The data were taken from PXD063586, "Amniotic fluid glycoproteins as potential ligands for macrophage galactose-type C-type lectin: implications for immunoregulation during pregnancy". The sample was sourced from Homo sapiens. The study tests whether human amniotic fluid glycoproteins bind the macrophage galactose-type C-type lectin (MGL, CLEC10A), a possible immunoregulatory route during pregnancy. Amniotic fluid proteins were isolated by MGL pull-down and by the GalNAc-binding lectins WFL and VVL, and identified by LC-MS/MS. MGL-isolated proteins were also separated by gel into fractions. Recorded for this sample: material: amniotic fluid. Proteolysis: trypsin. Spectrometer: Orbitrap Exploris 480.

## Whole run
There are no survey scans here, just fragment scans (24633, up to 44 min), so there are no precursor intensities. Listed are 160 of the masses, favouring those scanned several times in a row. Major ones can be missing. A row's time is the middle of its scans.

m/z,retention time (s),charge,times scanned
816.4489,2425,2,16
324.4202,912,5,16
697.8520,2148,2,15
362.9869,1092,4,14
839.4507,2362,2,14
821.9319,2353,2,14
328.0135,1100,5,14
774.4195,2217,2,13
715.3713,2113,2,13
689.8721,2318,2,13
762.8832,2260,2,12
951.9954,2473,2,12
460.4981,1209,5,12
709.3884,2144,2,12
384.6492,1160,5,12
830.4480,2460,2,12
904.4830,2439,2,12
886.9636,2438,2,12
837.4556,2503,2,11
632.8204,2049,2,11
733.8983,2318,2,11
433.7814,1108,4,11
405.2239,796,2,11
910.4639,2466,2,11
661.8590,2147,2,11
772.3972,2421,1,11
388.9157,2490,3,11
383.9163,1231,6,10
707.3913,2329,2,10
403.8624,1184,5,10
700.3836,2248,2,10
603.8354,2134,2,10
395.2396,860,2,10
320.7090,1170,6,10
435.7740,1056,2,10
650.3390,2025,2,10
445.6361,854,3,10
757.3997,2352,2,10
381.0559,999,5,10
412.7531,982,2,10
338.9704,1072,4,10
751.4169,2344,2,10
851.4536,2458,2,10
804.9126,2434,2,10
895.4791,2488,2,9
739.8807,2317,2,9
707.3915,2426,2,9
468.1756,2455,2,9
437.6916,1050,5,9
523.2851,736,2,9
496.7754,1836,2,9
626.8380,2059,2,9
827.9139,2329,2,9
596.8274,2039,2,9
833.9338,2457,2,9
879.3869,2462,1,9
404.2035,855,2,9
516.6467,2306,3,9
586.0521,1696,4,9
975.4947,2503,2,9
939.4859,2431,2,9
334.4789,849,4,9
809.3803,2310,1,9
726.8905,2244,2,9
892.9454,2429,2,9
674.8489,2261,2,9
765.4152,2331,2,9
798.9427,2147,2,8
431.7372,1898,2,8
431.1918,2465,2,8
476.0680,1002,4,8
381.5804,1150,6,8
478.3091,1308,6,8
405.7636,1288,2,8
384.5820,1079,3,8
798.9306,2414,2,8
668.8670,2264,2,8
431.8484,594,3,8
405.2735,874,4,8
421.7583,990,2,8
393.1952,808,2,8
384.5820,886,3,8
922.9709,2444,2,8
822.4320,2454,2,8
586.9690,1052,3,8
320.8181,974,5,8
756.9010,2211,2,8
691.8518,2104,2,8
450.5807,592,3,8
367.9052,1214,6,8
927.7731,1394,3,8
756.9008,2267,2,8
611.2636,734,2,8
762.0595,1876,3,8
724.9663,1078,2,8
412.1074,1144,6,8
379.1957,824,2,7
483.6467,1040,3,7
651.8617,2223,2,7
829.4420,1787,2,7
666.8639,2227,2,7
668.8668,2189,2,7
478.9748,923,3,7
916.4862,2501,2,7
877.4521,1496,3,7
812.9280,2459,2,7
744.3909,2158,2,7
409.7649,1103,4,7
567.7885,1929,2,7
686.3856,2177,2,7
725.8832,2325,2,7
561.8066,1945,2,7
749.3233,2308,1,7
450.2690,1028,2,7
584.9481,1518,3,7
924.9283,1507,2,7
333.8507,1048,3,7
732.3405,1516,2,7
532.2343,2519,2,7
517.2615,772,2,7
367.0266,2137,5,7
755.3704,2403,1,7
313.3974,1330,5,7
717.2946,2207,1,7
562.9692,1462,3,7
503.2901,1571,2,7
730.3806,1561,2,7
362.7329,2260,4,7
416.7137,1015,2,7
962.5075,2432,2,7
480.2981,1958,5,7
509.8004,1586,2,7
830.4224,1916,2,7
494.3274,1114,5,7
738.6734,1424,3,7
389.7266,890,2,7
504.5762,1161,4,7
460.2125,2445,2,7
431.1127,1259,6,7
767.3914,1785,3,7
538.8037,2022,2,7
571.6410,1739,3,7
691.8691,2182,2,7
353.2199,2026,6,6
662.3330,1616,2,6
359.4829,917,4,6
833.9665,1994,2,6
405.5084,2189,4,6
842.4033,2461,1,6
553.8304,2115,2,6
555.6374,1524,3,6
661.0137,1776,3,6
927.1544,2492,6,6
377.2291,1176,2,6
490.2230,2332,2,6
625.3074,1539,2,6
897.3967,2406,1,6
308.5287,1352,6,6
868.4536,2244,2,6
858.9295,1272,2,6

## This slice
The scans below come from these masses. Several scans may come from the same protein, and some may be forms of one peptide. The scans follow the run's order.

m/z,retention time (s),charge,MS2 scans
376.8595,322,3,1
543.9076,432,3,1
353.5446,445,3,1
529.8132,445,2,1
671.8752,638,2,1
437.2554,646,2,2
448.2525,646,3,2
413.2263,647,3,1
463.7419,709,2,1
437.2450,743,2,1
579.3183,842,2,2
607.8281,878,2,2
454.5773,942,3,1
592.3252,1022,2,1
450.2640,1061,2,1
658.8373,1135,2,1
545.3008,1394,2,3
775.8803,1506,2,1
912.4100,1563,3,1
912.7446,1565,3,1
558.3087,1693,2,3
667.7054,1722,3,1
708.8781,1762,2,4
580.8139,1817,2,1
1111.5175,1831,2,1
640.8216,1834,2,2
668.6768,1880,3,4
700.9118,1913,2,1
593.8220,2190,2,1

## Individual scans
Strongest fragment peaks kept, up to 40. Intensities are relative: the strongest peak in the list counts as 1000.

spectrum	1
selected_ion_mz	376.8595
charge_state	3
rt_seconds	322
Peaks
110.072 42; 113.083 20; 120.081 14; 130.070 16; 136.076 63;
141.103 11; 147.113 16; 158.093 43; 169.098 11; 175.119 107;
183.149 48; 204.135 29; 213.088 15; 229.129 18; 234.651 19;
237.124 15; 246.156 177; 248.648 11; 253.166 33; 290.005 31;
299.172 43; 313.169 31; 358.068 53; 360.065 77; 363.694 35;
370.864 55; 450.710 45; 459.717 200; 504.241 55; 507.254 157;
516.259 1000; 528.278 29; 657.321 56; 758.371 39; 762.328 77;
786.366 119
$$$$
Leading candidate: PLREEEEAR (prob. 99%)
From: Isthmin-2 (ISM2, Q6H9L7)
Peak assignments: 158.093 [y(1)-NH3], 175.119 [y(1)], 183.149 [a(2)], 229.129 [y(2)-NH3], 246.156 [y(2)], 248.648 [b(4)++], 313.169 [b(5)++], 450.710 [y(7)-H2O++], 459.717 [y(7)++], 504.241 [y(4)], 507.254 [y(8)-H2O++], 516.259 [y(8)++], 528.278 [internal-LREE], 762.328 [y(6)]

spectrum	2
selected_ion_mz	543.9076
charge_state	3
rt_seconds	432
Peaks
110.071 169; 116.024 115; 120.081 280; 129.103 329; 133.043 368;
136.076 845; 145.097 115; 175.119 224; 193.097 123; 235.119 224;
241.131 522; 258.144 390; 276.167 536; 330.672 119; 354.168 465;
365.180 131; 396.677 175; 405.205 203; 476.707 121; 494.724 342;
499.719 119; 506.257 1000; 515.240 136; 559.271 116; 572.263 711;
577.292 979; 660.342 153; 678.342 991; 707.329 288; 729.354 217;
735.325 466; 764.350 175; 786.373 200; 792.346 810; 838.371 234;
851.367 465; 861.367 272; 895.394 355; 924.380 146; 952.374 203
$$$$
Leading candidate: TRPC[+57.0215]GYGC[+57.0215]TATETR (prob. 99%)
From: Isthmin-2 (ISM2, Q6H9L7)
Peak assignments: 133.043 [immonium C(cam)], 136.076 [immonium Y], 175.119 [y(1)], 241.131 [b(2)-NH3], 276.167 [y(2)], 330.672 [y(6)-H2O++], 396.677 [b(7)++], 405.205 [y(3)], 506.257 [y(4)], 515.240 [b(4)], 572.263 [b(5)], 577.292 [y(5)], 678.342 [y(6)], 707.329 [a(6)], 735.325 [b(6)], 764.350 [a(7)], 792.346 [b(7)], 838.371 [y(7)], 895.394 [y(8)], 924.380 [a(8)], 952.374 [b(8)]

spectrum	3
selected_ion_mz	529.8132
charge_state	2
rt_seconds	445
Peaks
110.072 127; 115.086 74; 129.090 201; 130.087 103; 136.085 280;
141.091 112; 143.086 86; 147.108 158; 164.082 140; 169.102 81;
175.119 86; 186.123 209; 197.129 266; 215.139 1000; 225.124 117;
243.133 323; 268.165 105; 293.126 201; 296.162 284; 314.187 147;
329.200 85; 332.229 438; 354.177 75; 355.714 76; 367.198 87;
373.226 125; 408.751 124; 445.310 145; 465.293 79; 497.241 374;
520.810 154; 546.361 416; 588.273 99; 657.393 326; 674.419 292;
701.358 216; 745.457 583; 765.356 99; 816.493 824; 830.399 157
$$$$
Leading candidate: ELAAQTIK[+57.0215]K (prob. 55%); else ELAAQTIKK[+57.0215] (prob. 15%)
Too few site-determining ions to place the modification firmly.
From: Inter-alpha-trypsin inhibitor heavy chain H1 (ITIH1, P19827), if the peptide is right
Peak assignments for the first candidate: 130.087 [y(1)-NH3], 215.139 [a(2)], 225.124 [b(2)-H2O], 243.133 [b(2)], 296.162 [b(3)-H2O], 329.200 [y(5)-NH3++], 332.229 [y(2)], 367.198 [b(4)-H2O], 408.751 [y(7)++], 445.310 [y(3)], 465.293 [y(8)++], 520.810 [precursor-H2O++], 546.361 [y(4)], 657.393 [y(5)-NH3], 674.419 [y(5)], 745.457 [y(6)], 816.493 [y(7)]

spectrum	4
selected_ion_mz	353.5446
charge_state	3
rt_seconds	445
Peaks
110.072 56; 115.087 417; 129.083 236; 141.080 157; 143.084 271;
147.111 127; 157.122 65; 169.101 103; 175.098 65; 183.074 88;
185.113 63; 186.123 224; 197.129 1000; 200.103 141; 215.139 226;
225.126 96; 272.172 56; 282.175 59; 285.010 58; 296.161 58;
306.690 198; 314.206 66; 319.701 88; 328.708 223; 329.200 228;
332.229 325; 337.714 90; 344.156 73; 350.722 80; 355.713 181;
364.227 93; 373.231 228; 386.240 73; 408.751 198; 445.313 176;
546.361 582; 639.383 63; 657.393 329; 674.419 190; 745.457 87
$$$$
Leading candidate: ELAAQTIK[+57.0215]K (prob. 85%); else ELAAQTIKK[+57.0215] (prob. 5%)
Too few site-determining ions to place the modification firmly.
From: Inter-alpha-trypsin inhibitor heavy chain H1 (ITIH1, P19827)
Peak assignments for the first candidate: 147.111 [y(1)], 200.103 [internal-AQ], 215.139 [a(2)], 225.126 [b(2)-H2O], 296.161 [b(3)-H2O], 328.708 [y(5)-H2O++], 329.200 [y(5)-NH3++], 332.229 [y(2)], 337.714 [y(5)++], 364.227 [y(6)-H2O++], 373.231 [y(6)++], 408.751 [y(7)++], 445.313 [y(3)], 546.361 [y(4)], 657.393 [y(5)-NH3], 674.419 [y(5)], 745.457 [y(6)]

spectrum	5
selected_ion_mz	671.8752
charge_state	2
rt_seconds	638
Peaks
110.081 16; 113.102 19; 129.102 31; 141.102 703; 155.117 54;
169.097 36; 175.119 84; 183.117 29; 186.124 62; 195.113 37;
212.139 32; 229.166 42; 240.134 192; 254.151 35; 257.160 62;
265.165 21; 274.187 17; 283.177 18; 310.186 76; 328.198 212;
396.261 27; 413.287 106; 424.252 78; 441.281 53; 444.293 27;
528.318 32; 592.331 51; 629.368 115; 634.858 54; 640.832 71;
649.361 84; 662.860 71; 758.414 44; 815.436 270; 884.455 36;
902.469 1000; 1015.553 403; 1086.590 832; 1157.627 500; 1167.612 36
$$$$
Leading candidate: [+57.0215]-KAAISGENAGLVR (prob. 65%); else K[+57.0215]AAISGENAGLVR (prob. 25%)
Too few site-determining ions to place the modification firmly.
From: Inter-alpha-trypsin inhibitor heavy chain H1 (ITIH1, P19827)
Peak assignments for the first candidate: 175.119 [y(1)], 186.124 [b(1)], 229.166 [a(2)], 240.134 [b(2)-NH3], 257.160 [b(2)], 274.187 [y(2)], 310.186 [b(3)-H2O], 328.198 [b(3)], 413.287 [a(4)], 424.252 [b(4)-NH3], 441.281 [b(4)], 444.293 [y(4)], 528.318 [b(5)], 629.368 [y(6)], 758.414 [y(7)], 815.436 [y(8)], 884.455 [y(9)-H2O], 902.469 [y(9)], 1015.553 [y(10)], 1086.590 [y(11)], 1157.627 [y(12)]

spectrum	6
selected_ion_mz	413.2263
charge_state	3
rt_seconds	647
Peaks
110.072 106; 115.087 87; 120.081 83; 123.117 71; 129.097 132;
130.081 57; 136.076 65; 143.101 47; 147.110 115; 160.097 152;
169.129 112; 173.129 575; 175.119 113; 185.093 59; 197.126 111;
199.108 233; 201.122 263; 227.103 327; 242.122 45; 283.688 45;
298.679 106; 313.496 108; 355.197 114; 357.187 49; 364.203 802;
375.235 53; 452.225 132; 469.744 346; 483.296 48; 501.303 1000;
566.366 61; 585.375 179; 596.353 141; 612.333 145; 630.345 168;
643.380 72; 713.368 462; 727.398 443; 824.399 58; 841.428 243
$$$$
Leading candidate: SIVPQGGSHSLR (prob. 95%)
From: Basement membrane-specific heparan sulfate proteoglycan core protein (HSPG2, P98160)
Peak assignments: 110.072 [immonium H], 173.129 [a(2)], 175.119 [y(1)], 201.122 [b(2)], 313.496 [y(9)+++], 357.187 [y(7)++], 375.235 [y(3)], 469.744 [y(9)++], 713.368 [y(7)], 824.399 [y(8)-NH3], 841.428 [y(8)]

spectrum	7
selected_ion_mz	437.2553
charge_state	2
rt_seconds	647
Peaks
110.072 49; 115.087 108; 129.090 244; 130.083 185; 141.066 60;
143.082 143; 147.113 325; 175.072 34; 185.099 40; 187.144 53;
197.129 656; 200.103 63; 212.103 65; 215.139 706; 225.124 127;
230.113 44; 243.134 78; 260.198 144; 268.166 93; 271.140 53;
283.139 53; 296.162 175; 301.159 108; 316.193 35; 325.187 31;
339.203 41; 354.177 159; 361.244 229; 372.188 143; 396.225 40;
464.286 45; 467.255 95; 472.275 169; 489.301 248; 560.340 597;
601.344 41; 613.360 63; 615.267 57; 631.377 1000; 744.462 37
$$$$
Compared with scan 4, this peptide measures about 185.12 Da lighter. Recurring here: scan 4's y(1). Moved by the same mass, divided by the ion's charge: that scan's y(3) to 260.198 (y(2) here), y(4) to 361.244 (y(3) here), y(5) to 489.301 (y(4) here), y(6) to 560.340 (y(5) here), y(7)++ to 316.193 (y(6)++ here).
Leading candidate: ELAAQTIK (prob. 99%)
From: Inter-alpha-trypsin inhibitor heavy chain H1 (ITIH1, P19827)
Peak assignments: 115.087 [internal-AA-CO], 143.082 [internal-AA], 147.113 [y(1)], 200.103 [internal-AQ], 212.103 [internal-QT-H2O], 215.139 [a(2)], 225.124 [b(2)-H2O], 230.113 [internal-QT], 243.134 [b(2)], 260.198 [y(2)], 271.140 [internal-AAQ], 296.162 [b(3)-H2O], 316.193 [y(6)++], 361.244 [y(3)], 372.188 [internal-AAQT], 472.275 [y(4)-NH3], 489.301 [y(4)], 560.340 [y(5)], 631.377 [y(6)], 744.462 [y(7)]

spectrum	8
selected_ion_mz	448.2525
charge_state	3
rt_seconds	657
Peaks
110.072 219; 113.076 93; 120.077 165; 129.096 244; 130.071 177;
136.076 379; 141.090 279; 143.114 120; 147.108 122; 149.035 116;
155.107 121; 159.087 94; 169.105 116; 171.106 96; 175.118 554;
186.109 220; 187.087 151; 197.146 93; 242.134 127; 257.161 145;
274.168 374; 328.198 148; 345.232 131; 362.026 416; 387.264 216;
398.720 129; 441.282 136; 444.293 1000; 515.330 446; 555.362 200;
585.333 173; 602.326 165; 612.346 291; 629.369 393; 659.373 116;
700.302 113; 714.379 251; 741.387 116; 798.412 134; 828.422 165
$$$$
Leading candidate: K[+57.0215]AAISGENAGLVR (prob. 50%); else [+57.0215]-KAAISGENAGLVR (prob. 20%)
Too few site-determining ions to place the modification firmly.
From: Inter-alpha-trypsin inhibitor heavy chain H1 (ITIH1, P19827), if the peptide is right
Peak assignments for the first candidate: 120.077 [b(2)-H2O++], 175.118 [y(1)], 257.161 [b(2)], 328.198 [b(3)], 441.282 [b(4)], 444.293 [y(4)], 515.330 [y(5)], 585.333 [b(6)], 612.346 [y(6)-NH3], 629.369 [y(6)], 714.379 [b(7)], 741.387 [y(7)-NH3], 798.412 [y(8)-NH3], 828.422 [b(8)]

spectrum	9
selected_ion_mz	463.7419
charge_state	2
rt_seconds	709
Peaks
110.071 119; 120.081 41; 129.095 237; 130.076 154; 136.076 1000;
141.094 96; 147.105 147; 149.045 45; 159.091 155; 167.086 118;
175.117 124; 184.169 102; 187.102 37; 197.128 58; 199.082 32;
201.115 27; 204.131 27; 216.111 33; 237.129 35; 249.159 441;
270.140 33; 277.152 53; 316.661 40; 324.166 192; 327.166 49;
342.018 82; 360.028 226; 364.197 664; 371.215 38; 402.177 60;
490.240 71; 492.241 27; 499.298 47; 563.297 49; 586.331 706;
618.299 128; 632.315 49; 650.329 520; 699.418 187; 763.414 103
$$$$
Leading candidate: YLSQM[+15.9949]LR (prob. 99%)
From: Isthmin-2 (ISM2, Q6H9L7)
Peak assignments: 136.076 [immonium Y], 175.117 [y(1)], 249.159 [a(2)], 277.152 [b(2)], 316.661 [y(5)-H2O++], 492.241 [b(4)], 499.298 [y(4)-CH4SO], 563.297 [y(4)], 586.331 [y(5)-CH4SO], 632.315 [y(5)-H2O], 650.329 [y(5)], 763.414 [y(6)]

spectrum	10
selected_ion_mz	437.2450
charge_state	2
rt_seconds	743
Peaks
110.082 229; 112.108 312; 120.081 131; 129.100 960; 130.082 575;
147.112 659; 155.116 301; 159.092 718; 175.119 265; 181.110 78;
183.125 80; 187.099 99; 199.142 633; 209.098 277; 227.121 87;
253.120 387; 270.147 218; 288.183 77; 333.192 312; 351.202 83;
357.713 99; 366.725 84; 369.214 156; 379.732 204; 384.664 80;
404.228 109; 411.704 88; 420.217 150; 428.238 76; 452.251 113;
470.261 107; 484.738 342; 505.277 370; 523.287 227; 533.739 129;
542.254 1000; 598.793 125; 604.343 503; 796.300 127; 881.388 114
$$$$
Leading candidate: [+26.0157]-DKVTAWK (prob. 85%)
From: Inter-alpha-trypsin inhibitor heavy chain H1 (ITIH1, P19827)
Peak assignments: 147.112 [y(1)], 159.092 [immonium W], 227.121 [b(4)-NH3++], 253.120 [b(2)-NH3], 270.147 [b(2)], 333.192 [y(2)], 351.202 [b(3)-H2O], 366.725 [y(6)++], 369.214 [b(3)], 404.228 [y(3)], 428.238 [precursor-H2O++], 452.251 [b(4)-H2O], 470.261 [b(4)], 505.277 [y(4)], 523.287 [b(5)-H2O], 604.343 [y(5)]

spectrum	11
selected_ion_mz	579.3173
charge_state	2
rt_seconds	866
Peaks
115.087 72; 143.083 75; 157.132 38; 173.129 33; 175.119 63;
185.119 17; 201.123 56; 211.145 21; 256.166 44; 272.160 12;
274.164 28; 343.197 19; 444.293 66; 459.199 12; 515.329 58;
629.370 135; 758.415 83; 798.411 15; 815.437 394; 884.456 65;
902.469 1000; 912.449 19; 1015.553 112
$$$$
Leading candidate: AAISGENAGLVR (prob. 99%)
From: Inter-alpha-trypsin inhibitor heavy chain H1 (ITIH1, P19827)
Peak assignments: 115.087 [a(2)], 143.083 [b(2)], 173.129 [internal-IS-CO], 175.119 [y(1)], 201.123 [internal-IS], 256.166 [b(3)], 272.160 [internal-AIS], 343.197 [b(4)], 444.293 [y(4)], 515.329 [y(5)], 629.370 [y(6)], 758.415 [y(7)], 798.411 [y(8)-NH3], 815.437 [y(8)], 884.456 [b(10)], 902.469 [y(9)], 1015.553 [y(10)]

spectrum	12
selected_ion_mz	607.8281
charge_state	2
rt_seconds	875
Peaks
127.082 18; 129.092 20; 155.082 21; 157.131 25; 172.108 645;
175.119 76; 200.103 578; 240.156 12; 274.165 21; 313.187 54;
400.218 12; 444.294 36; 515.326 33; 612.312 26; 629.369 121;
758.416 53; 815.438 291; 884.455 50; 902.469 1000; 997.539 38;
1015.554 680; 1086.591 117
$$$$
Relative to scan 11, this peptide measures about 57.02 Da heavier. Recurring here: that scan's y(1), y(4), y(5), y(6), y(7), y(8), y(9) and y(10). Shifted by that mass: scan 11's b(2) to 200.103, b(3) to 313.187, b(4) to 400.218.
Leading candidate: [+57.0215]-AAISGENAGLVR (prob. 80%)
From: Inter-alpha-trypsin inhibitor heavy chain H1 (ITIH1, P19827), if the peptide is right
Peak assignments: 172.108 [a(2)], 175.119 [y(1)], 200.103 [b(2)], 313.187 [b(3)], 400.218 [b(4)], 444.294 [y(4)], 515.326 [y(5)], 629.369 [y(6)], 758.416 [y(7)], 815.438 [y(8)], 884.455 [y(9)-H2O], 902.469 [y(9)], 997.539 [y(10)-H2O], 1015.554 [y(10)], 1086.591 [y(11)]

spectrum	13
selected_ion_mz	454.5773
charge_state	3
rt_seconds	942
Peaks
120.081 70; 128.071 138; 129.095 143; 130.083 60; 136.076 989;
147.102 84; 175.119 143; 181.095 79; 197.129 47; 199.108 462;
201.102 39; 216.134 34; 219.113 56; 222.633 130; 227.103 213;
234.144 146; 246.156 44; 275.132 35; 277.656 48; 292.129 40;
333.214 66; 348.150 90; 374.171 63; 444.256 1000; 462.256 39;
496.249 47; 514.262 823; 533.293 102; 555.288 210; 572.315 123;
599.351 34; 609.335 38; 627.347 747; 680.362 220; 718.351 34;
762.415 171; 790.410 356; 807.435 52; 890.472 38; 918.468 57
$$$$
Leading candidate: ERLDIYQPTAR (prob. 99%)
From: Isthmin-2 (ISM2, Q6H9L7)
Peak assignments: 136.076 [immonium Y], 175.119 [y(1)], 199.108 [internal-PT], 222.633 [y(4)++], 246.156 [y(2)], 277.656 [y(5)-H2O++], 292.129 [internal-YQ], 444.256 [y(4)], 496.249 [b(4)-H2O], 514.262 [b(4)], 555.288 [y(5)-NH3], 572.315 [y(5)], 599.351 [a(5)], 609.335 [b(5)-H2O], 627.347 [b(5)], 718.351 [y(6)-NH3], 762.415 [a(6)], 790.410 [b(6)], 890.472 [a(7)], 918.468 [b(7)]

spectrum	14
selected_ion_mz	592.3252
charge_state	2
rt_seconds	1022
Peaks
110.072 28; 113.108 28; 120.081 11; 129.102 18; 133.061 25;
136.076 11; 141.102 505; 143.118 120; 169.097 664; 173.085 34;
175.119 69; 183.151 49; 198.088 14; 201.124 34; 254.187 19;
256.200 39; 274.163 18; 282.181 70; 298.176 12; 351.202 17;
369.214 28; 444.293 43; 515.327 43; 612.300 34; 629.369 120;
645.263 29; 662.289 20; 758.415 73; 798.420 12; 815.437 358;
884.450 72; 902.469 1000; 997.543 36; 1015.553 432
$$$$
Compared with scan 11, the neutral mass is about 26.02 Da heavier. The peaks in common include that scan's y(1), y(4), y(5), y(6), y(7), y(8), y(9) and y(10). Moved by the same mass: that scan's b(2) to 169.097, b(3) to 282.181, b(4) to 369.214.
Leading candidate: [+26.0157]-AAISGENAGLVR (prob. 75%)
From: Inter-alpha-trypsin inhibitor heavy chain H1 (ITIH1, P19827), if the peptide is right
Peak assignments: 141.102 [a(2)], 169.097 [b(2)], 175.119 [y(1)], 201.124 [internal-IS], 254.187 [a(3)], 282.181 [b(3)], 351.202 [b(4)-H2O], 369.214 [b(4)], 444.293 [y(4)], 515.327 [y(5)], 629.369 [y(6)], 758.415 [y(7)], 815.437 [y(8)], 902.469 [y(9)], 997.543 [y(10)-H2O], 1015.553 [y(10)]

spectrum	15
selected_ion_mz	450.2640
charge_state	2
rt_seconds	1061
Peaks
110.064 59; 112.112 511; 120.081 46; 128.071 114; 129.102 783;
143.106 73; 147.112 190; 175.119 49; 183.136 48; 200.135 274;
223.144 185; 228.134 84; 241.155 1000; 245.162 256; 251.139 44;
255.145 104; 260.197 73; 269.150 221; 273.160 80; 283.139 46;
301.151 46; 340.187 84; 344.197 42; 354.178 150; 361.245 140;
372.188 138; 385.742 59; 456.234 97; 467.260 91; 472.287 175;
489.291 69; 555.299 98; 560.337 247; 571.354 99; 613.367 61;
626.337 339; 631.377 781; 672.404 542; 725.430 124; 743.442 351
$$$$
Relative to scan 7, this peptide measures about 26.02 Da heavier. Recurring here: scan 7's y(1), y(2), y(3), y(5) and y(6). Shifted by that mass: scan 7's b(2) to 269.150.
Leading candidate: [+26.0157]-ELAAQTIK (prob. 80%)
From: Inter-alpha-trypsin inhibitor heavy chain H1 (ITIH1, P19827), if the peptide is right
Peak assignments: 128.071 [a(1)], 129.102 [y(1)-H2O], 147.112 [y(1)], 241.155 [a(2)], 251.139 [b(2)-H2O], 260.197 [y(2)], 269.150 [b(2)], 283.139 [internal-AQT-H2O], 301.151 [internal-AQT], 340.187 [b(3)], 361.245 [y(3)], 372.188 [internal-AAQT], 560.337 [y(5)], 613.367 [y(6)-H2O], 631.377 [y(6)]

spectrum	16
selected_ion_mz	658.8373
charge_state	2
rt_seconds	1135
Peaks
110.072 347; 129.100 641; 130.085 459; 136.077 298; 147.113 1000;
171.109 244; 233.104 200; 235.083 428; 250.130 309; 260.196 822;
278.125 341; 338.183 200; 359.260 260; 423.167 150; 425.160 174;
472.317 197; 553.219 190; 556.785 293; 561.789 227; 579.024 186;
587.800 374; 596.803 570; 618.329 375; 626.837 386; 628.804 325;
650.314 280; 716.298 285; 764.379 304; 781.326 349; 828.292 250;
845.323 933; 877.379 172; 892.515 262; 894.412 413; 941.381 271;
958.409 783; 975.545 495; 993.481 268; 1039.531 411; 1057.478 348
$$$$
Leading candidate: [+26.0157]-NHM[+15.9949]QYEIVIK (prob. 85%)
From: Inter-alpha-trypsin inhibitor heavy chain H1 (ITIH1, P19827)
Peak assignments: 110.072 [immonium H], 130.085 [y(1)-NH3], 136.077 [immonium Y], 147.113 [y(1)], 250.130 [a(2)], 260.196 [y(2)], 278.125 [b(2)], 423.167 [b(6)++], 425.160 [b(3)], 553.219 [b(4)], 626.837 [precursor-CH4SO++], 781.326 [b(6)-CH4SO], 828.292 [b(6)-NH3], 845.323 [b(6)], 892.515 [y(7)], 894.412 [b(7)-CH4SO], 941.381 [b(7)-NH3], 958.409 [b(7)], 975.545 [y(8)-CH4SO], 993.481 [b(8)-CH4SO], 1057.478 [b(8)]

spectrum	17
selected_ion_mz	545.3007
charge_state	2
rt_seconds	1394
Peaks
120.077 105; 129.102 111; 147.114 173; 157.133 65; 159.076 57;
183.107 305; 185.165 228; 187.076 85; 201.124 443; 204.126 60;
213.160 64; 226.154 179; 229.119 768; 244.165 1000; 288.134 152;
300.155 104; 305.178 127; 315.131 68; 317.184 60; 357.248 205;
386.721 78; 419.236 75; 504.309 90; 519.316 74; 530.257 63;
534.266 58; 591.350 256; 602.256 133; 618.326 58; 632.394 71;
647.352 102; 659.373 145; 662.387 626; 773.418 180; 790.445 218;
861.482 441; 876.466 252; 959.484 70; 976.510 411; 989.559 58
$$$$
Leading candidate: LDAQASFLPK (prob. 99%)
From: Inter-alpha-trypsin inhibitor heavy chain H1 (ITIH1, P19827)
Peak assignments: 129.102 [y(1)-H2O], 147.114 [y(1)], 159.076 [internal-AS], 201.124 [a(2)], 226.154 [y(2)-H2O], 229.119 [b(2)], 244.165 [y(2)], 300.155 [b(3)], 315.131 [internal-DAQ], 357.248 [y(3)], 386.721 [y(7)-H2O++], 591.350 [y(5)], 662.387 [y(6)], 773.418 [y(7)-NH3], 790.445 [y(7)], 861.482 [y(8)], 959.484 [y(9)-NH3], 976.510 [y(9)]

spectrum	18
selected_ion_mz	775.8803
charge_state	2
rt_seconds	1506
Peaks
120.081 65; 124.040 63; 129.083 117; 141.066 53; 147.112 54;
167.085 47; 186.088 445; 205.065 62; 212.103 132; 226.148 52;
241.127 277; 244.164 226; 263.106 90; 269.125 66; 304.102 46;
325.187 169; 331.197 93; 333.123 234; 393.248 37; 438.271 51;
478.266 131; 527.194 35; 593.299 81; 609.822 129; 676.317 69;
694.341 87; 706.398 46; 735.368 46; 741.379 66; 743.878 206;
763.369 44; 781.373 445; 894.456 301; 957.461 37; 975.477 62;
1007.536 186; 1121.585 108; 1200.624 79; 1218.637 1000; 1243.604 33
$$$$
Leading candidate: GAGM[+15.9949]PNLISTDFSPK (prob. 99%)
From: Isthmin-2 (ISM2, Q6H9L7)
Peak assignments: 120.081 [immonium F], 147.112 [y(1)], 186.088 [b(3)], 205.065 [internal-GM[+15.9949]], 212.103 [internal-PN], 244.164 [y(2)], 269.125 [b(4)-CH4SO], 325.187 [internal-PNL], 331.197 [y(3)], 333.123 [b(4)], 438.271 [internal-PNLI], 478.266 [y(4)], 527.194 [b(6)-NH3], 593.299 [y(5)], 609.822 [y(11)++], 694.341 [y(6)], 743.878 [precursor-CH4SO++], 763.369 [y(7)-H2O], 781.373 [y(7)], 894.456 [y(8)], 1007.536 [y(9)], 1121.585 [y(10)], 1200.624 [y(11)-H2O], 1218.637 [y(11)], 1243.604 [b(13)-CH4SO]

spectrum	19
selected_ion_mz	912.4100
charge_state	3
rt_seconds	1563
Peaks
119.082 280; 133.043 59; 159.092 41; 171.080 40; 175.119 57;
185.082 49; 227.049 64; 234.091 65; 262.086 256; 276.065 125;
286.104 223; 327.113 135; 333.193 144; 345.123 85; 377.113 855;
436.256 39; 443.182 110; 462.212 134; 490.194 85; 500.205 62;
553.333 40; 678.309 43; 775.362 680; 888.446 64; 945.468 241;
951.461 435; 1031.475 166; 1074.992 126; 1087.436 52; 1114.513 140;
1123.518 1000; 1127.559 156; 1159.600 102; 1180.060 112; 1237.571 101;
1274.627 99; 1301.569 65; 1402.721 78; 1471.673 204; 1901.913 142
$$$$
Leading candidate: TC[+57.0215]DLPSC[+57.0215]PGTEDKDTLGLPSEEWK (prob. 99%)
From: Isthmin-2 (ISM2, Q6H9L7)
Peak assignments: 133.043 [immonium C(cam)], 159.092 [immonium W], 234.091 [a(2)], 262.086 [b(2)], 276.065 [internal-C[+57.0215]D], 327.113 [internal-PSC[+57.0215]-H2O], 333.193 [y(2)], 345.123 [internal-PSC[+57.0215]], 377.113 [b(3)], 490.194 [b(4)], 678.309 [y(5)], 775.362 [y(6)], 888.446 [y(7)], 945.468 [y(8)], 951.461 [y(17)++], 1031.475 [y(18)++], 1074.992 [y(19)++], 1114.513 [y(20)-H2O++], 1123.518 [y(20)++], 1159.600 [y(10)], 1180.060 [y(21)++], 1237.571 [y(22)++], 1274.627 [y(11)], 1402.721 [y(12)], 1901.913 [y(17)]

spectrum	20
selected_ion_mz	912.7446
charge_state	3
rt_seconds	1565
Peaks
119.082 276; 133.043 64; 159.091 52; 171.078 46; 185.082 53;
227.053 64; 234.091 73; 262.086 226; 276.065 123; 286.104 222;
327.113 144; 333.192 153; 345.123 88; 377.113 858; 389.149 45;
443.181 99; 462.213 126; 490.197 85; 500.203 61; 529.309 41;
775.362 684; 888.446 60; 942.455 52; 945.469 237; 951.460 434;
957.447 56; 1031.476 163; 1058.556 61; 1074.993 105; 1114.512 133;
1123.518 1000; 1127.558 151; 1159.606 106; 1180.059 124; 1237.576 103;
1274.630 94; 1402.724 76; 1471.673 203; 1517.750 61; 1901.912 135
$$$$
Leading candidate: TC[+57.0215]DLPSC[+57.0215]PGTEDKDTLGLPSEEWK selected as M+1 (prob. 99%)
From: Isthmin-2 (ISM2, Q6H9L7)
Peak assignments: 133.043 [immonium C(cam)], 159.091 [immonium W], 234.091 [a(2)], 262.086 [b(2)], 276.065 [internal-C[+57.0215]D], 327.113 [internal-PSC[+57.0215]-H2O], 333.192 [y(2)], 345.123 [internal-PSC[+57.0215]], 377.113 [b(3)], 389.149 [internal-C[+57.0215]DL], 443.181 [internal-PSEE], 490.197 [b(4)], 500.203 [internal-PGTED], 775.362 [y(6)], 888.446 [y(7)], 942.455 [y(17)-H2O++], 945.469 [y(8)], 951.460 [y(17)++], 1031.476 [y(18)++], 1058.556 [y(9)], 1074.993 [y(19)++], 1114.512 [y(20)-H2O++], 1123.518 [y(20)++], 1159.606 [y(10)], 1180.059 [y(21)++], 1237.576 [y(22)++], 1274.630 [y(11)], 1402.724 [y(12)], 1517.750 [y(13)], 1901.912 [y(17)]

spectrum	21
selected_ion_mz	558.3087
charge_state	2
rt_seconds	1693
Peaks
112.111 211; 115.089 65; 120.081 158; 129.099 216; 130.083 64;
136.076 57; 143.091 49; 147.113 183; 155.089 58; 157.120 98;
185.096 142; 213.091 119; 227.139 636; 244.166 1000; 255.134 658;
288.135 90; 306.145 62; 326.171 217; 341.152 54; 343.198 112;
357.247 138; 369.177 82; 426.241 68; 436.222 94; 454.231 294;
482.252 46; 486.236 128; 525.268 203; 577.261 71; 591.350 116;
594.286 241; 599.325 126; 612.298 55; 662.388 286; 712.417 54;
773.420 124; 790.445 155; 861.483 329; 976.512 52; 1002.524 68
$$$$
Relative to scan 17, this peptide measures about 26.02 Da heavier. Recurring here: that scan's y(1), y(2), y(3), y(5), y(6), y(7), y(8) and y(9). Moved by the same mass: that scan's b(2) to 255.134, b(3) to 326.171.
Leading candidate: [+26.0157]-LDAQASFLPK (prob. 90%)
From: Inter-alpha-trypsin inhibitor heavy chain H1 (ITIH1, P19827)
Peak assignments: 112.111 [a(1)], 120.081 [immonium F], 147.113 [y(1)], 227.139 [a(2)], 244.166 [y(2)], 255.134 [b(2)], 288.135 [internal-ASF-H2O], 306.145 [internal-ASF], 326.171 [b(3)], 357.247 [y(3)], 436.222 [b(4)-H2O], 454.231 [b(4)], 525.268 [b(5)], 591.350 [y(5)], 594.286 [b(6)-H2O], 612.298 [b(6)], 662.388 [y(6)], 773.420 [y(7)-NH3], 790.445 [y(7)], 861.483 [y(8)], 976.512 [y(9)]

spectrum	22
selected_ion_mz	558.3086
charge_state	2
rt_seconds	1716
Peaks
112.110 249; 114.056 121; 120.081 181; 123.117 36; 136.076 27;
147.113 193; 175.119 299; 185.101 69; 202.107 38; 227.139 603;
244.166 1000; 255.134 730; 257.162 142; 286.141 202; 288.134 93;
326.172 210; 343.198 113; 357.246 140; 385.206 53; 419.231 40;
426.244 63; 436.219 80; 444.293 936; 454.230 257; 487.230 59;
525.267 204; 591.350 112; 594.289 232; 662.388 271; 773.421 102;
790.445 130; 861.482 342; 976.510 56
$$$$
The same precursor as scan 21 and at about the same time. The peaks in common include that scan's y(1), y(2), y(3), y(5), y(6), y(7), y(8) and y(9).
Leading candidate: [+26.0157]-LDAQASFLPK (prob. 90%)
From: Inter-alpha-trypsin inhibitor heavy chain H1 (ITIH1, P19827)
Peak assignments: 112.110 [a(1)], 120.081 [immonium F], 147.113 [y(1)], 227.139 [a(2)], 244.166 [y(2)], 255.134 [b(2)], 326.172 [b(3)], 357.246 [y(3)], 419.231 [internal-ASFL], 436.219 [b(4)-H2O], 454.230 [b(4)], 525.267 [b(5)], 591.350 [y(5)], 594.289 [b(6)-H2O], 662.388 [y(6)], 773.421 [y(7)-NH3], 790.445 [y(7)], 861.482 [y(8)], 976.510 [y(9)]

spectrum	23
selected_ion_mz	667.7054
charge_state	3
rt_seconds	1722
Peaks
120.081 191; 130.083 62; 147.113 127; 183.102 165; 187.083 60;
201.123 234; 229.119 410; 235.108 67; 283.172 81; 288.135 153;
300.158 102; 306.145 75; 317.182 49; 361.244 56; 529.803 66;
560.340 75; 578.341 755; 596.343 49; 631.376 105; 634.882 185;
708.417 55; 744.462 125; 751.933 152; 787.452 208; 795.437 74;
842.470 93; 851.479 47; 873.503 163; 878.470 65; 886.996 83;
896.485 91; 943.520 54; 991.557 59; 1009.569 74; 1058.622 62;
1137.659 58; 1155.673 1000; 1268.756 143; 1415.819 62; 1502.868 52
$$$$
Against scan 17, this peptide measures about 911.51 Da heavier. The peaks in common include scan 17's b(2), b(3) and y(1). Shifted by that mass: scan 17's y(2) to 1155.673 (y(10) here), y(3) to 1268.756 (y(11) here), y(5) to 1502.868 (y(13) here).
Leading candidate: LDAQASFLPK[+57.0215]ELAAQTIK (prob. 90%)
From: Inter-alpha-trypsin inhibitor heavy chain H1 (ITIH1, P19827)
Peak assignments: 120.081 [immonium F], 147.113 [y(1)], 201.123 [a(2)], 229.119 [b(2)], 235.108 [internal-SF], 288.135 [internal-ASF-H2O], 300.158 [b(3)], 306.145 [internal-ASF], 361.244 [y(3)], 560.340 [y(5)], 578.341 [y(10)++], 596.343 [internal-PK[+57.0215]ELA], 631.376 [y(6)], 634.882 [y(11)++], 708.417 [y(12)++], 744.462 [y(7)], 751.933 [y(13)++], 787.452 [y(14)++], 842.470 [y(15)-H2O++], 851.479 [y(15)++], 873.503 [y(8)], 886.996 [y(16)++], 1058.622 [y(9)], 1137.659 [y(10)-H2O], 1155.673 [y(10)], 1268.756 [y(11)], 1415.819 [y(12)], 1502.868 [y(13)]

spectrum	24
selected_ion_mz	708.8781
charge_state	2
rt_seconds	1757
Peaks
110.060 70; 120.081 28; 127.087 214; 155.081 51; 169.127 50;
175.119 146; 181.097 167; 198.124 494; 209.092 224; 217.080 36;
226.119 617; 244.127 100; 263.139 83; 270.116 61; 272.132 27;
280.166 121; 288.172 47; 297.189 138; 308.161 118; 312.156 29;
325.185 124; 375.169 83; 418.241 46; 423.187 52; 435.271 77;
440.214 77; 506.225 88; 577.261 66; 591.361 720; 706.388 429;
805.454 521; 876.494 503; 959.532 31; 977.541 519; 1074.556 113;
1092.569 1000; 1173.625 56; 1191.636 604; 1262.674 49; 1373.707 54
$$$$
Leading candidate: [+26.0157]-QAVDTAVDGVFIR (prob. 80%)
From: Inter-alpha-trypsin inhibitor heavy chain H1 (ITIH1, P19827), if the peptide is right
Peak assignments: 120.081 [immonium F], 127.087 [a(1)], 155.081 [b(1)], 175.119 [y(1)], 198.124 [a(2)], 209.092 [b(2)-NH3], 217.080 [internal-DT], 226.119 [b(2)], 297.189 [a(3)], 308.161 [b(3)-NH3], 325.185 [b(3)], 418.241 [y(3)-NH3], 423.187 [b(4)-NH3], 435.271 [y(3)], 440.214 [b(4)], 591.361 [y(5)], 706.388 [y(6)], 805.454 [y(7)], 876.494 [y(8)], 959.532 [y(9)-H2O], 977.541 [y(9)], 1074.556 [y(10)-H2O], 1092.569 [y(10)], 1173.625 [y(11)-H2O], 1191.636 [y(11)], 1262.674 [y(12)]

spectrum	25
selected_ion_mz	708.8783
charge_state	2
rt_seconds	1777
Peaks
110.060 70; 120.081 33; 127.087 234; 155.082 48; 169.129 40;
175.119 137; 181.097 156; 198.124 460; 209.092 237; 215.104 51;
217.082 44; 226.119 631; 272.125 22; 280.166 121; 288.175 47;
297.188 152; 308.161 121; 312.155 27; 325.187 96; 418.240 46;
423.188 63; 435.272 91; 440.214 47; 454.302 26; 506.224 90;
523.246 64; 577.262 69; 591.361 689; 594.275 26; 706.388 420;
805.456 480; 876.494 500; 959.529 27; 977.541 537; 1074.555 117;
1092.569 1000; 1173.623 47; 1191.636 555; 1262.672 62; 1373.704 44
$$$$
Leading candidate: [+26.0157]-QAVDTAVDGVFIR (prob. 70%)
From: Inter-alpha-trypsin inhibitor heavy chain H1 (ITIH1, P19827), if the peptide is right
Peak assignments: 120.081 [immonium F], 127.087 [a(1)], 155.082 [b(1)], 175.119 [y(1)], 198.124 [a(2)], 209.092 [b(2)-NH3], 215.104 [internal-VD], 217.082 [internal-DT], 226.119 [b(2)], 272.125 [internal-VDG], 297.188 [a(3)], 308.161 [b(3)-NH3], 325.187 [b(3)], 423.188 [b(4)-NH3], 435.272 [y(3)], 440.214 [b(4)], 523.246 [b(5)-H2O], 591.361 [y(5)], 706.388 [y(6)], 805.456 [y(7)], 876.494 [y(8)], 959.529 [y(9)-H2O], 977.541 [y(9)], 1074.555 [y(10)-H2O], 1092.569 [y(10)], 1173.623 [y(11)-H2O], 1191.636 [y(11)], 1262.672 [y(12)]

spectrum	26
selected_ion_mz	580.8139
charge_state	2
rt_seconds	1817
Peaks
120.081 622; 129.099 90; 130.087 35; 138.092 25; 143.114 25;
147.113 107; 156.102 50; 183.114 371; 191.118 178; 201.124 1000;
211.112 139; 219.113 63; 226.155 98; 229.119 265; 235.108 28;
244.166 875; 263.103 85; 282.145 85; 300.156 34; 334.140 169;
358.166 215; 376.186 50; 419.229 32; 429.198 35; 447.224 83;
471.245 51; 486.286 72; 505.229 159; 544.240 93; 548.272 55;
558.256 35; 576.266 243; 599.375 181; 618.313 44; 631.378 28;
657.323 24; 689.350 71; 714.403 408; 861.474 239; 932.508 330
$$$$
Leading candidate: EVAFDLEIPK (prob. 99%)
From: Inter-alpha-trypsin inhibitor heavy chain H1 (ITIH1, P19827)
Peak assignments: 120.081 [immonium F], 130.087 [y(1)-NH3], 147.113 [y(1)], 191.118 [internal-AF-CO], 201.124 [a(2)], 219.113 [internal-AF], 226.155 [y(2)-H2O], 229.119 [b(2)], 235.108 [internal-FD-CO], 244.166 [y(2)], 263.103 [internal-FD], 282.145 [b(3)-H2O], 300.156 [b(3)], 334.140 [internal-AFD], 376.186 [internal-FDL], 419.229 [a(4)], 447.224 [b(4)], 471.245 [internal-DLEI], 505.229 [internal-FDLE], 544.240 [b(5)-H2O], 599.375 [y(5)], 657.323 [b(6)-H2O], 714.403 [y(6)], 861.474 [y(7)], 932.508 [y(8)]

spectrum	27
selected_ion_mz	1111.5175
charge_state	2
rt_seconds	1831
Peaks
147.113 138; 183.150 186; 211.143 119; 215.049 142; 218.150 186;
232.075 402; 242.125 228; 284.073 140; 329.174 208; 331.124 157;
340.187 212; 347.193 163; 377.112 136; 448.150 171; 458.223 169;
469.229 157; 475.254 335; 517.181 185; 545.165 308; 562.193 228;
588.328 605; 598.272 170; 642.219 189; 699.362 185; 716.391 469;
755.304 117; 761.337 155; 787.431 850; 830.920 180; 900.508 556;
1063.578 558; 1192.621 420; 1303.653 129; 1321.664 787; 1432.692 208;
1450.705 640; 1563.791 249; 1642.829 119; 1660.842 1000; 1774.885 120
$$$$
Leading candidate: AC[+57.0215]TDNPLEEEYLAQLQEAK (prob. 99%)
From: Isthmin-2 (ISM2, Q6H9L7)
Peak assignments: 147.113 [y(1)], 183.150 [internal-PL-CO], 211.143 [internal-PL], 218.150 [y(2)], 232.075 [b(2)], 331.124 [internal-TDN], 340.187 [internal-PLE], 347.193 [y(3)], 377.112 [internal-C[+57.0215]TD], 448.150 [b(4)], 458.223 [y(4)-NH3], 469.229 [internal-PLEE], 475.254 [y(4)], 545.165 [b(5)-NH3], 562.193 [b(5)], 598.272 [internal-PLEEE], 642.219 [b(6)-NH3], 699.362 [y(6)-NH3], 716.391 [y(6)], 755.304 [b(7)-NH3], 761.337 [internal-PLEEEY], 787.431 [y(7)], 830.920 [y(14)++], 900.508 [y(8)], 1063.578 [y(9)], 1192.621 [y(10)], 1303.653 [y(11)-H2O], 1321.664 [y(11)], 1432.692 [y(12)-H2O], 1450.705 [y(12)], 1563.791 [y(13)], 1642.829 [y(14)-H2O], 1660.842 [y(14)], 1774.885 [y(15)]

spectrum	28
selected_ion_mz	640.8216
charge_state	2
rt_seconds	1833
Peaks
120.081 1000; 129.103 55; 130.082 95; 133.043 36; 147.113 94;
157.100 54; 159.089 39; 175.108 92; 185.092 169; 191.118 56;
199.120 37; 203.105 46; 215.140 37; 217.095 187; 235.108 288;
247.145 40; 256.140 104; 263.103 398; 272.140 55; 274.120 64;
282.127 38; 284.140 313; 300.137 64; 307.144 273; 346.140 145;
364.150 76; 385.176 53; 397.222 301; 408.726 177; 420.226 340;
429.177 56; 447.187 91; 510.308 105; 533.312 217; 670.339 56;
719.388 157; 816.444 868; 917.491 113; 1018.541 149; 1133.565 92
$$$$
Leading candidate: FDTTPWILC[+57.0215]K (prob. 99%)
From: Isthmin-2 (ISM2, Q6H9L7)
Peak assignments: 120.081 [immonium F], 129.103 [y(1)-H2O], 133.043 [immonium C(cam)], 147.113 [y(1)], 235.108 [a(2)], 263.103 [b(2)], 274.120 [internal-LC[+57.0215]], 284.140 [internal-PW], 307.144 [y(2)], 346.140 [b(3)-H2O], 364.150 [b(3)], 397.222 [internal-PWI], 408.726 [y(6)++], 420.226 [y(3)], 447.187 [b(4)-H2O], 510.308 [internal-PWIL], 533.312 [y(4)], 670.339 [internal-PWILC[+57.0215]], 719.388 [y(5)], 816.444 [y(6)], 917.491 [y(7)], 1018.541 [y(8)], 1133.565 [y(9)]

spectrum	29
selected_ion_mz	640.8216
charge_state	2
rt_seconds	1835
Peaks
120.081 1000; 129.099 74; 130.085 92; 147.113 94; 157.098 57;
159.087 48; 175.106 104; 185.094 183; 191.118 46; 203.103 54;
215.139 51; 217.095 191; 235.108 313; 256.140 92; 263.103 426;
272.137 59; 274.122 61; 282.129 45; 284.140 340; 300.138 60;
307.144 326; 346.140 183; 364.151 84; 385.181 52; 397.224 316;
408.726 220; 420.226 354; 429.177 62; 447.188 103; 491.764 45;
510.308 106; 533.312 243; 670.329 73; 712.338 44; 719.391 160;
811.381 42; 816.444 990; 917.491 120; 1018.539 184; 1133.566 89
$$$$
The same precursor as scan 28 and at about the same time. Shared peaks include that scan's y(3), y(4), y(5), y(6), y(6)++, y(7), y(8) and y(9).
Leading candidate: FDTTPWILC[+57.0215]K (prob. 99%)
From: Isthmin-2 (ISM2, Q6H9L7)
Peak assignments: 120.081 [immonium F], 130.085 [y(1)-NH3], 147.113 [y(1)], 175.106 [internal-TT-CO], 203.103 [internal-TT], 235.108 [a(2)], 263.103 [b(2)], 274.122 [internal-LC[+57.0215]], 284.140 [internal-PW], 307.144 [y(2)], 346.140 [b(3)-H2O], 364.151 [b(3)], 397.224 [internal-PWI], 408.726 [y(6)++], 420.226 [y(3)], 447.188 [b(4)-H2O], 510.308 [internal-PWIL], 533.312 [y(4)], 719.391 [y(5)], 816.444 [y(6)], 917.491 [y(7)], 1018.539 [y(8)], 1133.566 [y(9)]

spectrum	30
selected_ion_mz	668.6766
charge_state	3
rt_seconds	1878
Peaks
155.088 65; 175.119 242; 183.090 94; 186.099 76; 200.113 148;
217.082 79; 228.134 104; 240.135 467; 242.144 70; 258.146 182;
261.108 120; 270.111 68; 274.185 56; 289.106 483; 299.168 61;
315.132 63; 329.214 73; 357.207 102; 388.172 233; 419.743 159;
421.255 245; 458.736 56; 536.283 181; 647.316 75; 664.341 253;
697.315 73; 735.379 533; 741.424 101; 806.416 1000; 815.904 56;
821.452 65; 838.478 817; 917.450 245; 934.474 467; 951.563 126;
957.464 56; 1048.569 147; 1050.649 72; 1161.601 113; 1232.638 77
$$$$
Leading candidate: GSLVQASEANLQAAQDFVR (prob. 99%)
From: Inter-alpha-trypsin inhibitor heavy chain H1 (ITIH1, P19827)
Peak assignments: 175.119 [y(1)], 217.082 [internal-SE], 228.134 [internal-VQ], 240.135 [b(3)-H2O], 258.146 [b(3)], 274.185 [y(2)], 315.132 [internal-EAN], 421.255 [y(3)], 458.736 [y(8)-H2O++], 536.283 [y(4)], 647.316 [y(5)-NH3], 664.341 [y(5)], 735.379 [y(6)], 806.416 [y(7)], 917.450 [y(8)-NH3], 934.474 [y(8)], 957.464 [b(10)], 1161.601 [y(10)], 1232.638 [y(11)]

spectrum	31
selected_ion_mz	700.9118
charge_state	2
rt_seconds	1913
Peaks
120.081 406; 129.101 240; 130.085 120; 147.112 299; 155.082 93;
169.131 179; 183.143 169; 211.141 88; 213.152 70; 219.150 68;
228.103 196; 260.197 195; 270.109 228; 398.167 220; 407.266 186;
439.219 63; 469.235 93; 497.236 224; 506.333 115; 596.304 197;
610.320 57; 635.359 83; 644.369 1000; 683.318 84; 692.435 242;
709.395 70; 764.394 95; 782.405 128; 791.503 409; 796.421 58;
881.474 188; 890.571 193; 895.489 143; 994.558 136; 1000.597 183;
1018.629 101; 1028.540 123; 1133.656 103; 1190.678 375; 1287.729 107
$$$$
Leading candidate: IPGDQVVSVVFIK (prob. 99%)
From: Basement membrane-specific heparan sulfate proteoglycan core protein (HSPG2, P98160)
Peak assignments: 120.081 [immonium F], 129.101 [y(1)-H2O], 130.085 [y(1)-NH3], 147.112 [y(1)], 155.082 [internal-PG], 260.197 [y(2)], 270.109 [internal-PGD], 398.167 [internal-PGDQ], 407.266 [y(3)], 497.236 [internal-PGDQV], 506.333 [y(4)], 596.304 [internal-PGDQVV], 610.320 [b(6)], 635.359 [y(12)-H2O++], 644.369 [y(12)++], 692.435 [y(6)], 791.503 [y(7)], 796.421 [b(8)], 890.571 [y(8)], 895.489 [b(9)], 994.558 [b(10)], 1018.629 [y(9)], 1133.656 [y(10)], 1190.678 [y(11)], 1287.729 [y(12)]

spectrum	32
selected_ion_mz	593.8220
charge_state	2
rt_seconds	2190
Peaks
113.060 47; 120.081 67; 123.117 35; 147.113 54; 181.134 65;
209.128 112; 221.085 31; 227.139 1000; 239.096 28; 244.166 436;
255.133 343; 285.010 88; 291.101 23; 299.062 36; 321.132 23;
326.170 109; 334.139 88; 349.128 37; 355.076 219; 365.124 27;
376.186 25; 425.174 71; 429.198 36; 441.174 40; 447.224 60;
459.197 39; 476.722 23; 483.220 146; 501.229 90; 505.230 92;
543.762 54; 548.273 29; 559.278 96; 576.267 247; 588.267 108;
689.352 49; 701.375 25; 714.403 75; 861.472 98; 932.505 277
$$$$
Against scan 26, the neutral mass is about 26.02 Da heavier. Recurring here: scan 26's y(1), y(2), y(6), y(7) and y(8). Shifted by that mass: that scan's b(2) to 255.133, b(3) to 326.170.
Leading candidate: [+26.0157]-EVAFDLEIPK (prob. 90%)
From: Inter-alpha-trypsin inhibitor heavy chain H1 (ITIH1, P19827)
Peak assignments: 120.081 [immonium F], 147.113 [y(1)], 227.139 [a(2)], 244.166 [y(2)], 255.133 [b(2)], 326.170 [b(3)], 334.139 [internal-AFD], 376.186 [internal-FDL], 447.224 [internal-AFDL], 505.230 [internal-FDLE], 588.267 [b(5)], 714.403 [y(6)], 861.472 [y(7)], 932.505 [y(8)]

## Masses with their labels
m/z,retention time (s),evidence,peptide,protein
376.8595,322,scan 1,PLREEEEAR,ISM2
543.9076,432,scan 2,TRPC[+57.0215]GYGC[+57.0215]TATETR,ISM2
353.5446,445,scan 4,ELAAQTIK[+57.0215]K (site uncertain),ITIH1
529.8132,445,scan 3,ELAAQTIK[+57.0215]K (uncertain),"ITIH1, if the peptide is right"
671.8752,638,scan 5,[+57.0215]-KAAISGENAGLVR (site uncertain),ITIH1
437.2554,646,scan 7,ELAAQTIK,ITIH1
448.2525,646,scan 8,K[+57.0215]AAISGENAGLVR (uncertain),"ITIH1, if the peptide is right"
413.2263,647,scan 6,SIVPQGGSHSLR,HSPG2
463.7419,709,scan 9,YLSQM[+15.9949]LR,ISM2
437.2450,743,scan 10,[+26.0157]-DKVTAWK,ITIH1
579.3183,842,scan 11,AAISGENAGLVR,ITIH1
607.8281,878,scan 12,[+57.0215]-AAISGENAGLVR (uncertain),"ITIH1, if the peptide is right"
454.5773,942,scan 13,ERLDIYQPTAR,ISM2
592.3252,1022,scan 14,[+26.0157]-AAISGENAGLVR (uncertain),"ITIH1, if the peptide is right"
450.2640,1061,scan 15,[+26.0157]-ELAAQTIK (uncertain),"ITIH1, if the peptide is right"
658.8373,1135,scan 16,[+26.0157]-NHM[+15.9949]QYEIVIK,ITIH1
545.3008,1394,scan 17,LDAQASFLPK,ITIH1
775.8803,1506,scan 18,GAGM[+15.9949]PNLISTDFSPK,ISM2
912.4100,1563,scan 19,TC[+57.0215]DLPSC[+57.0215]PGTEDKDTLGLPSEEWK,ISM2
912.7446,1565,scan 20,TC[+57.0215]DLPSC[+57.0215]PGTEDKDTLGLPSEEWK selected as M+1,ISM2
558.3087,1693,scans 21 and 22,[+26.0157]-LDAQASFLPK,ITIH1
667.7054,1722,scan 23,LDAQASFLPK[+57.0215]ELAAQTIK,ITIH1
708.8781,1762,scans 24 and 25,[+26.0157]-QAVDTAVDGVFIR (uncertain),"ITIH1, if the peptide is right"
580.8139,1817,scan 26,EVAFDLEIPK,ITIH1
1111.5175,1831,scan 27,AC[+57.0215]TDNPLEEEYLAQLQEAK,ISM2
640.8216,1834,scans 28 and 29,FDTTPWILC[+57.0215]K,ISM2
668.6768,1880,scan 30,GSLVQASEANLQAAQDFVR,ITIH1
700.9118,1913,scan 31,IPGDQVVSVVFIK,HSPG2
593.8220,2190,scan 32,[+26.0157]-EVAFDLEIPK,ITIH1

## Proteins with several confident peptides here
- Scans 1, 2, 9, 13, 18, 19, 20, 27, 28 and 29: 8 peptides of Isthmin-2 (ISM2, Q6H9L7). These scans cover residues 137-145, 350-387, 418-424, 463-473, 506-520, 525-534 and 551-569 of its 571 residues.
- Scans 4, 5, 7, 10, 11, 16, 17, 21, 22, 23, 26, 30 and 32: 10 peptides of Inter-alpha-trypsin inhibitor heavy chain H1 (ITIH1, P19827). These scans cover residues 84-93, 115-121, 125-137, 171-180, 205-223 and 342-360 of its 911 residues. Scans 3, 8, 12, 14, 15, 24 and 25 may belong here too.
- Scans 6 and 31: 2 peptides of Basement membrane-specific heparan sulfate proteoglycan core protein (HSPG2, P98160). These scans cover residues 126-138 and 1686-1697 of its 4391 residues.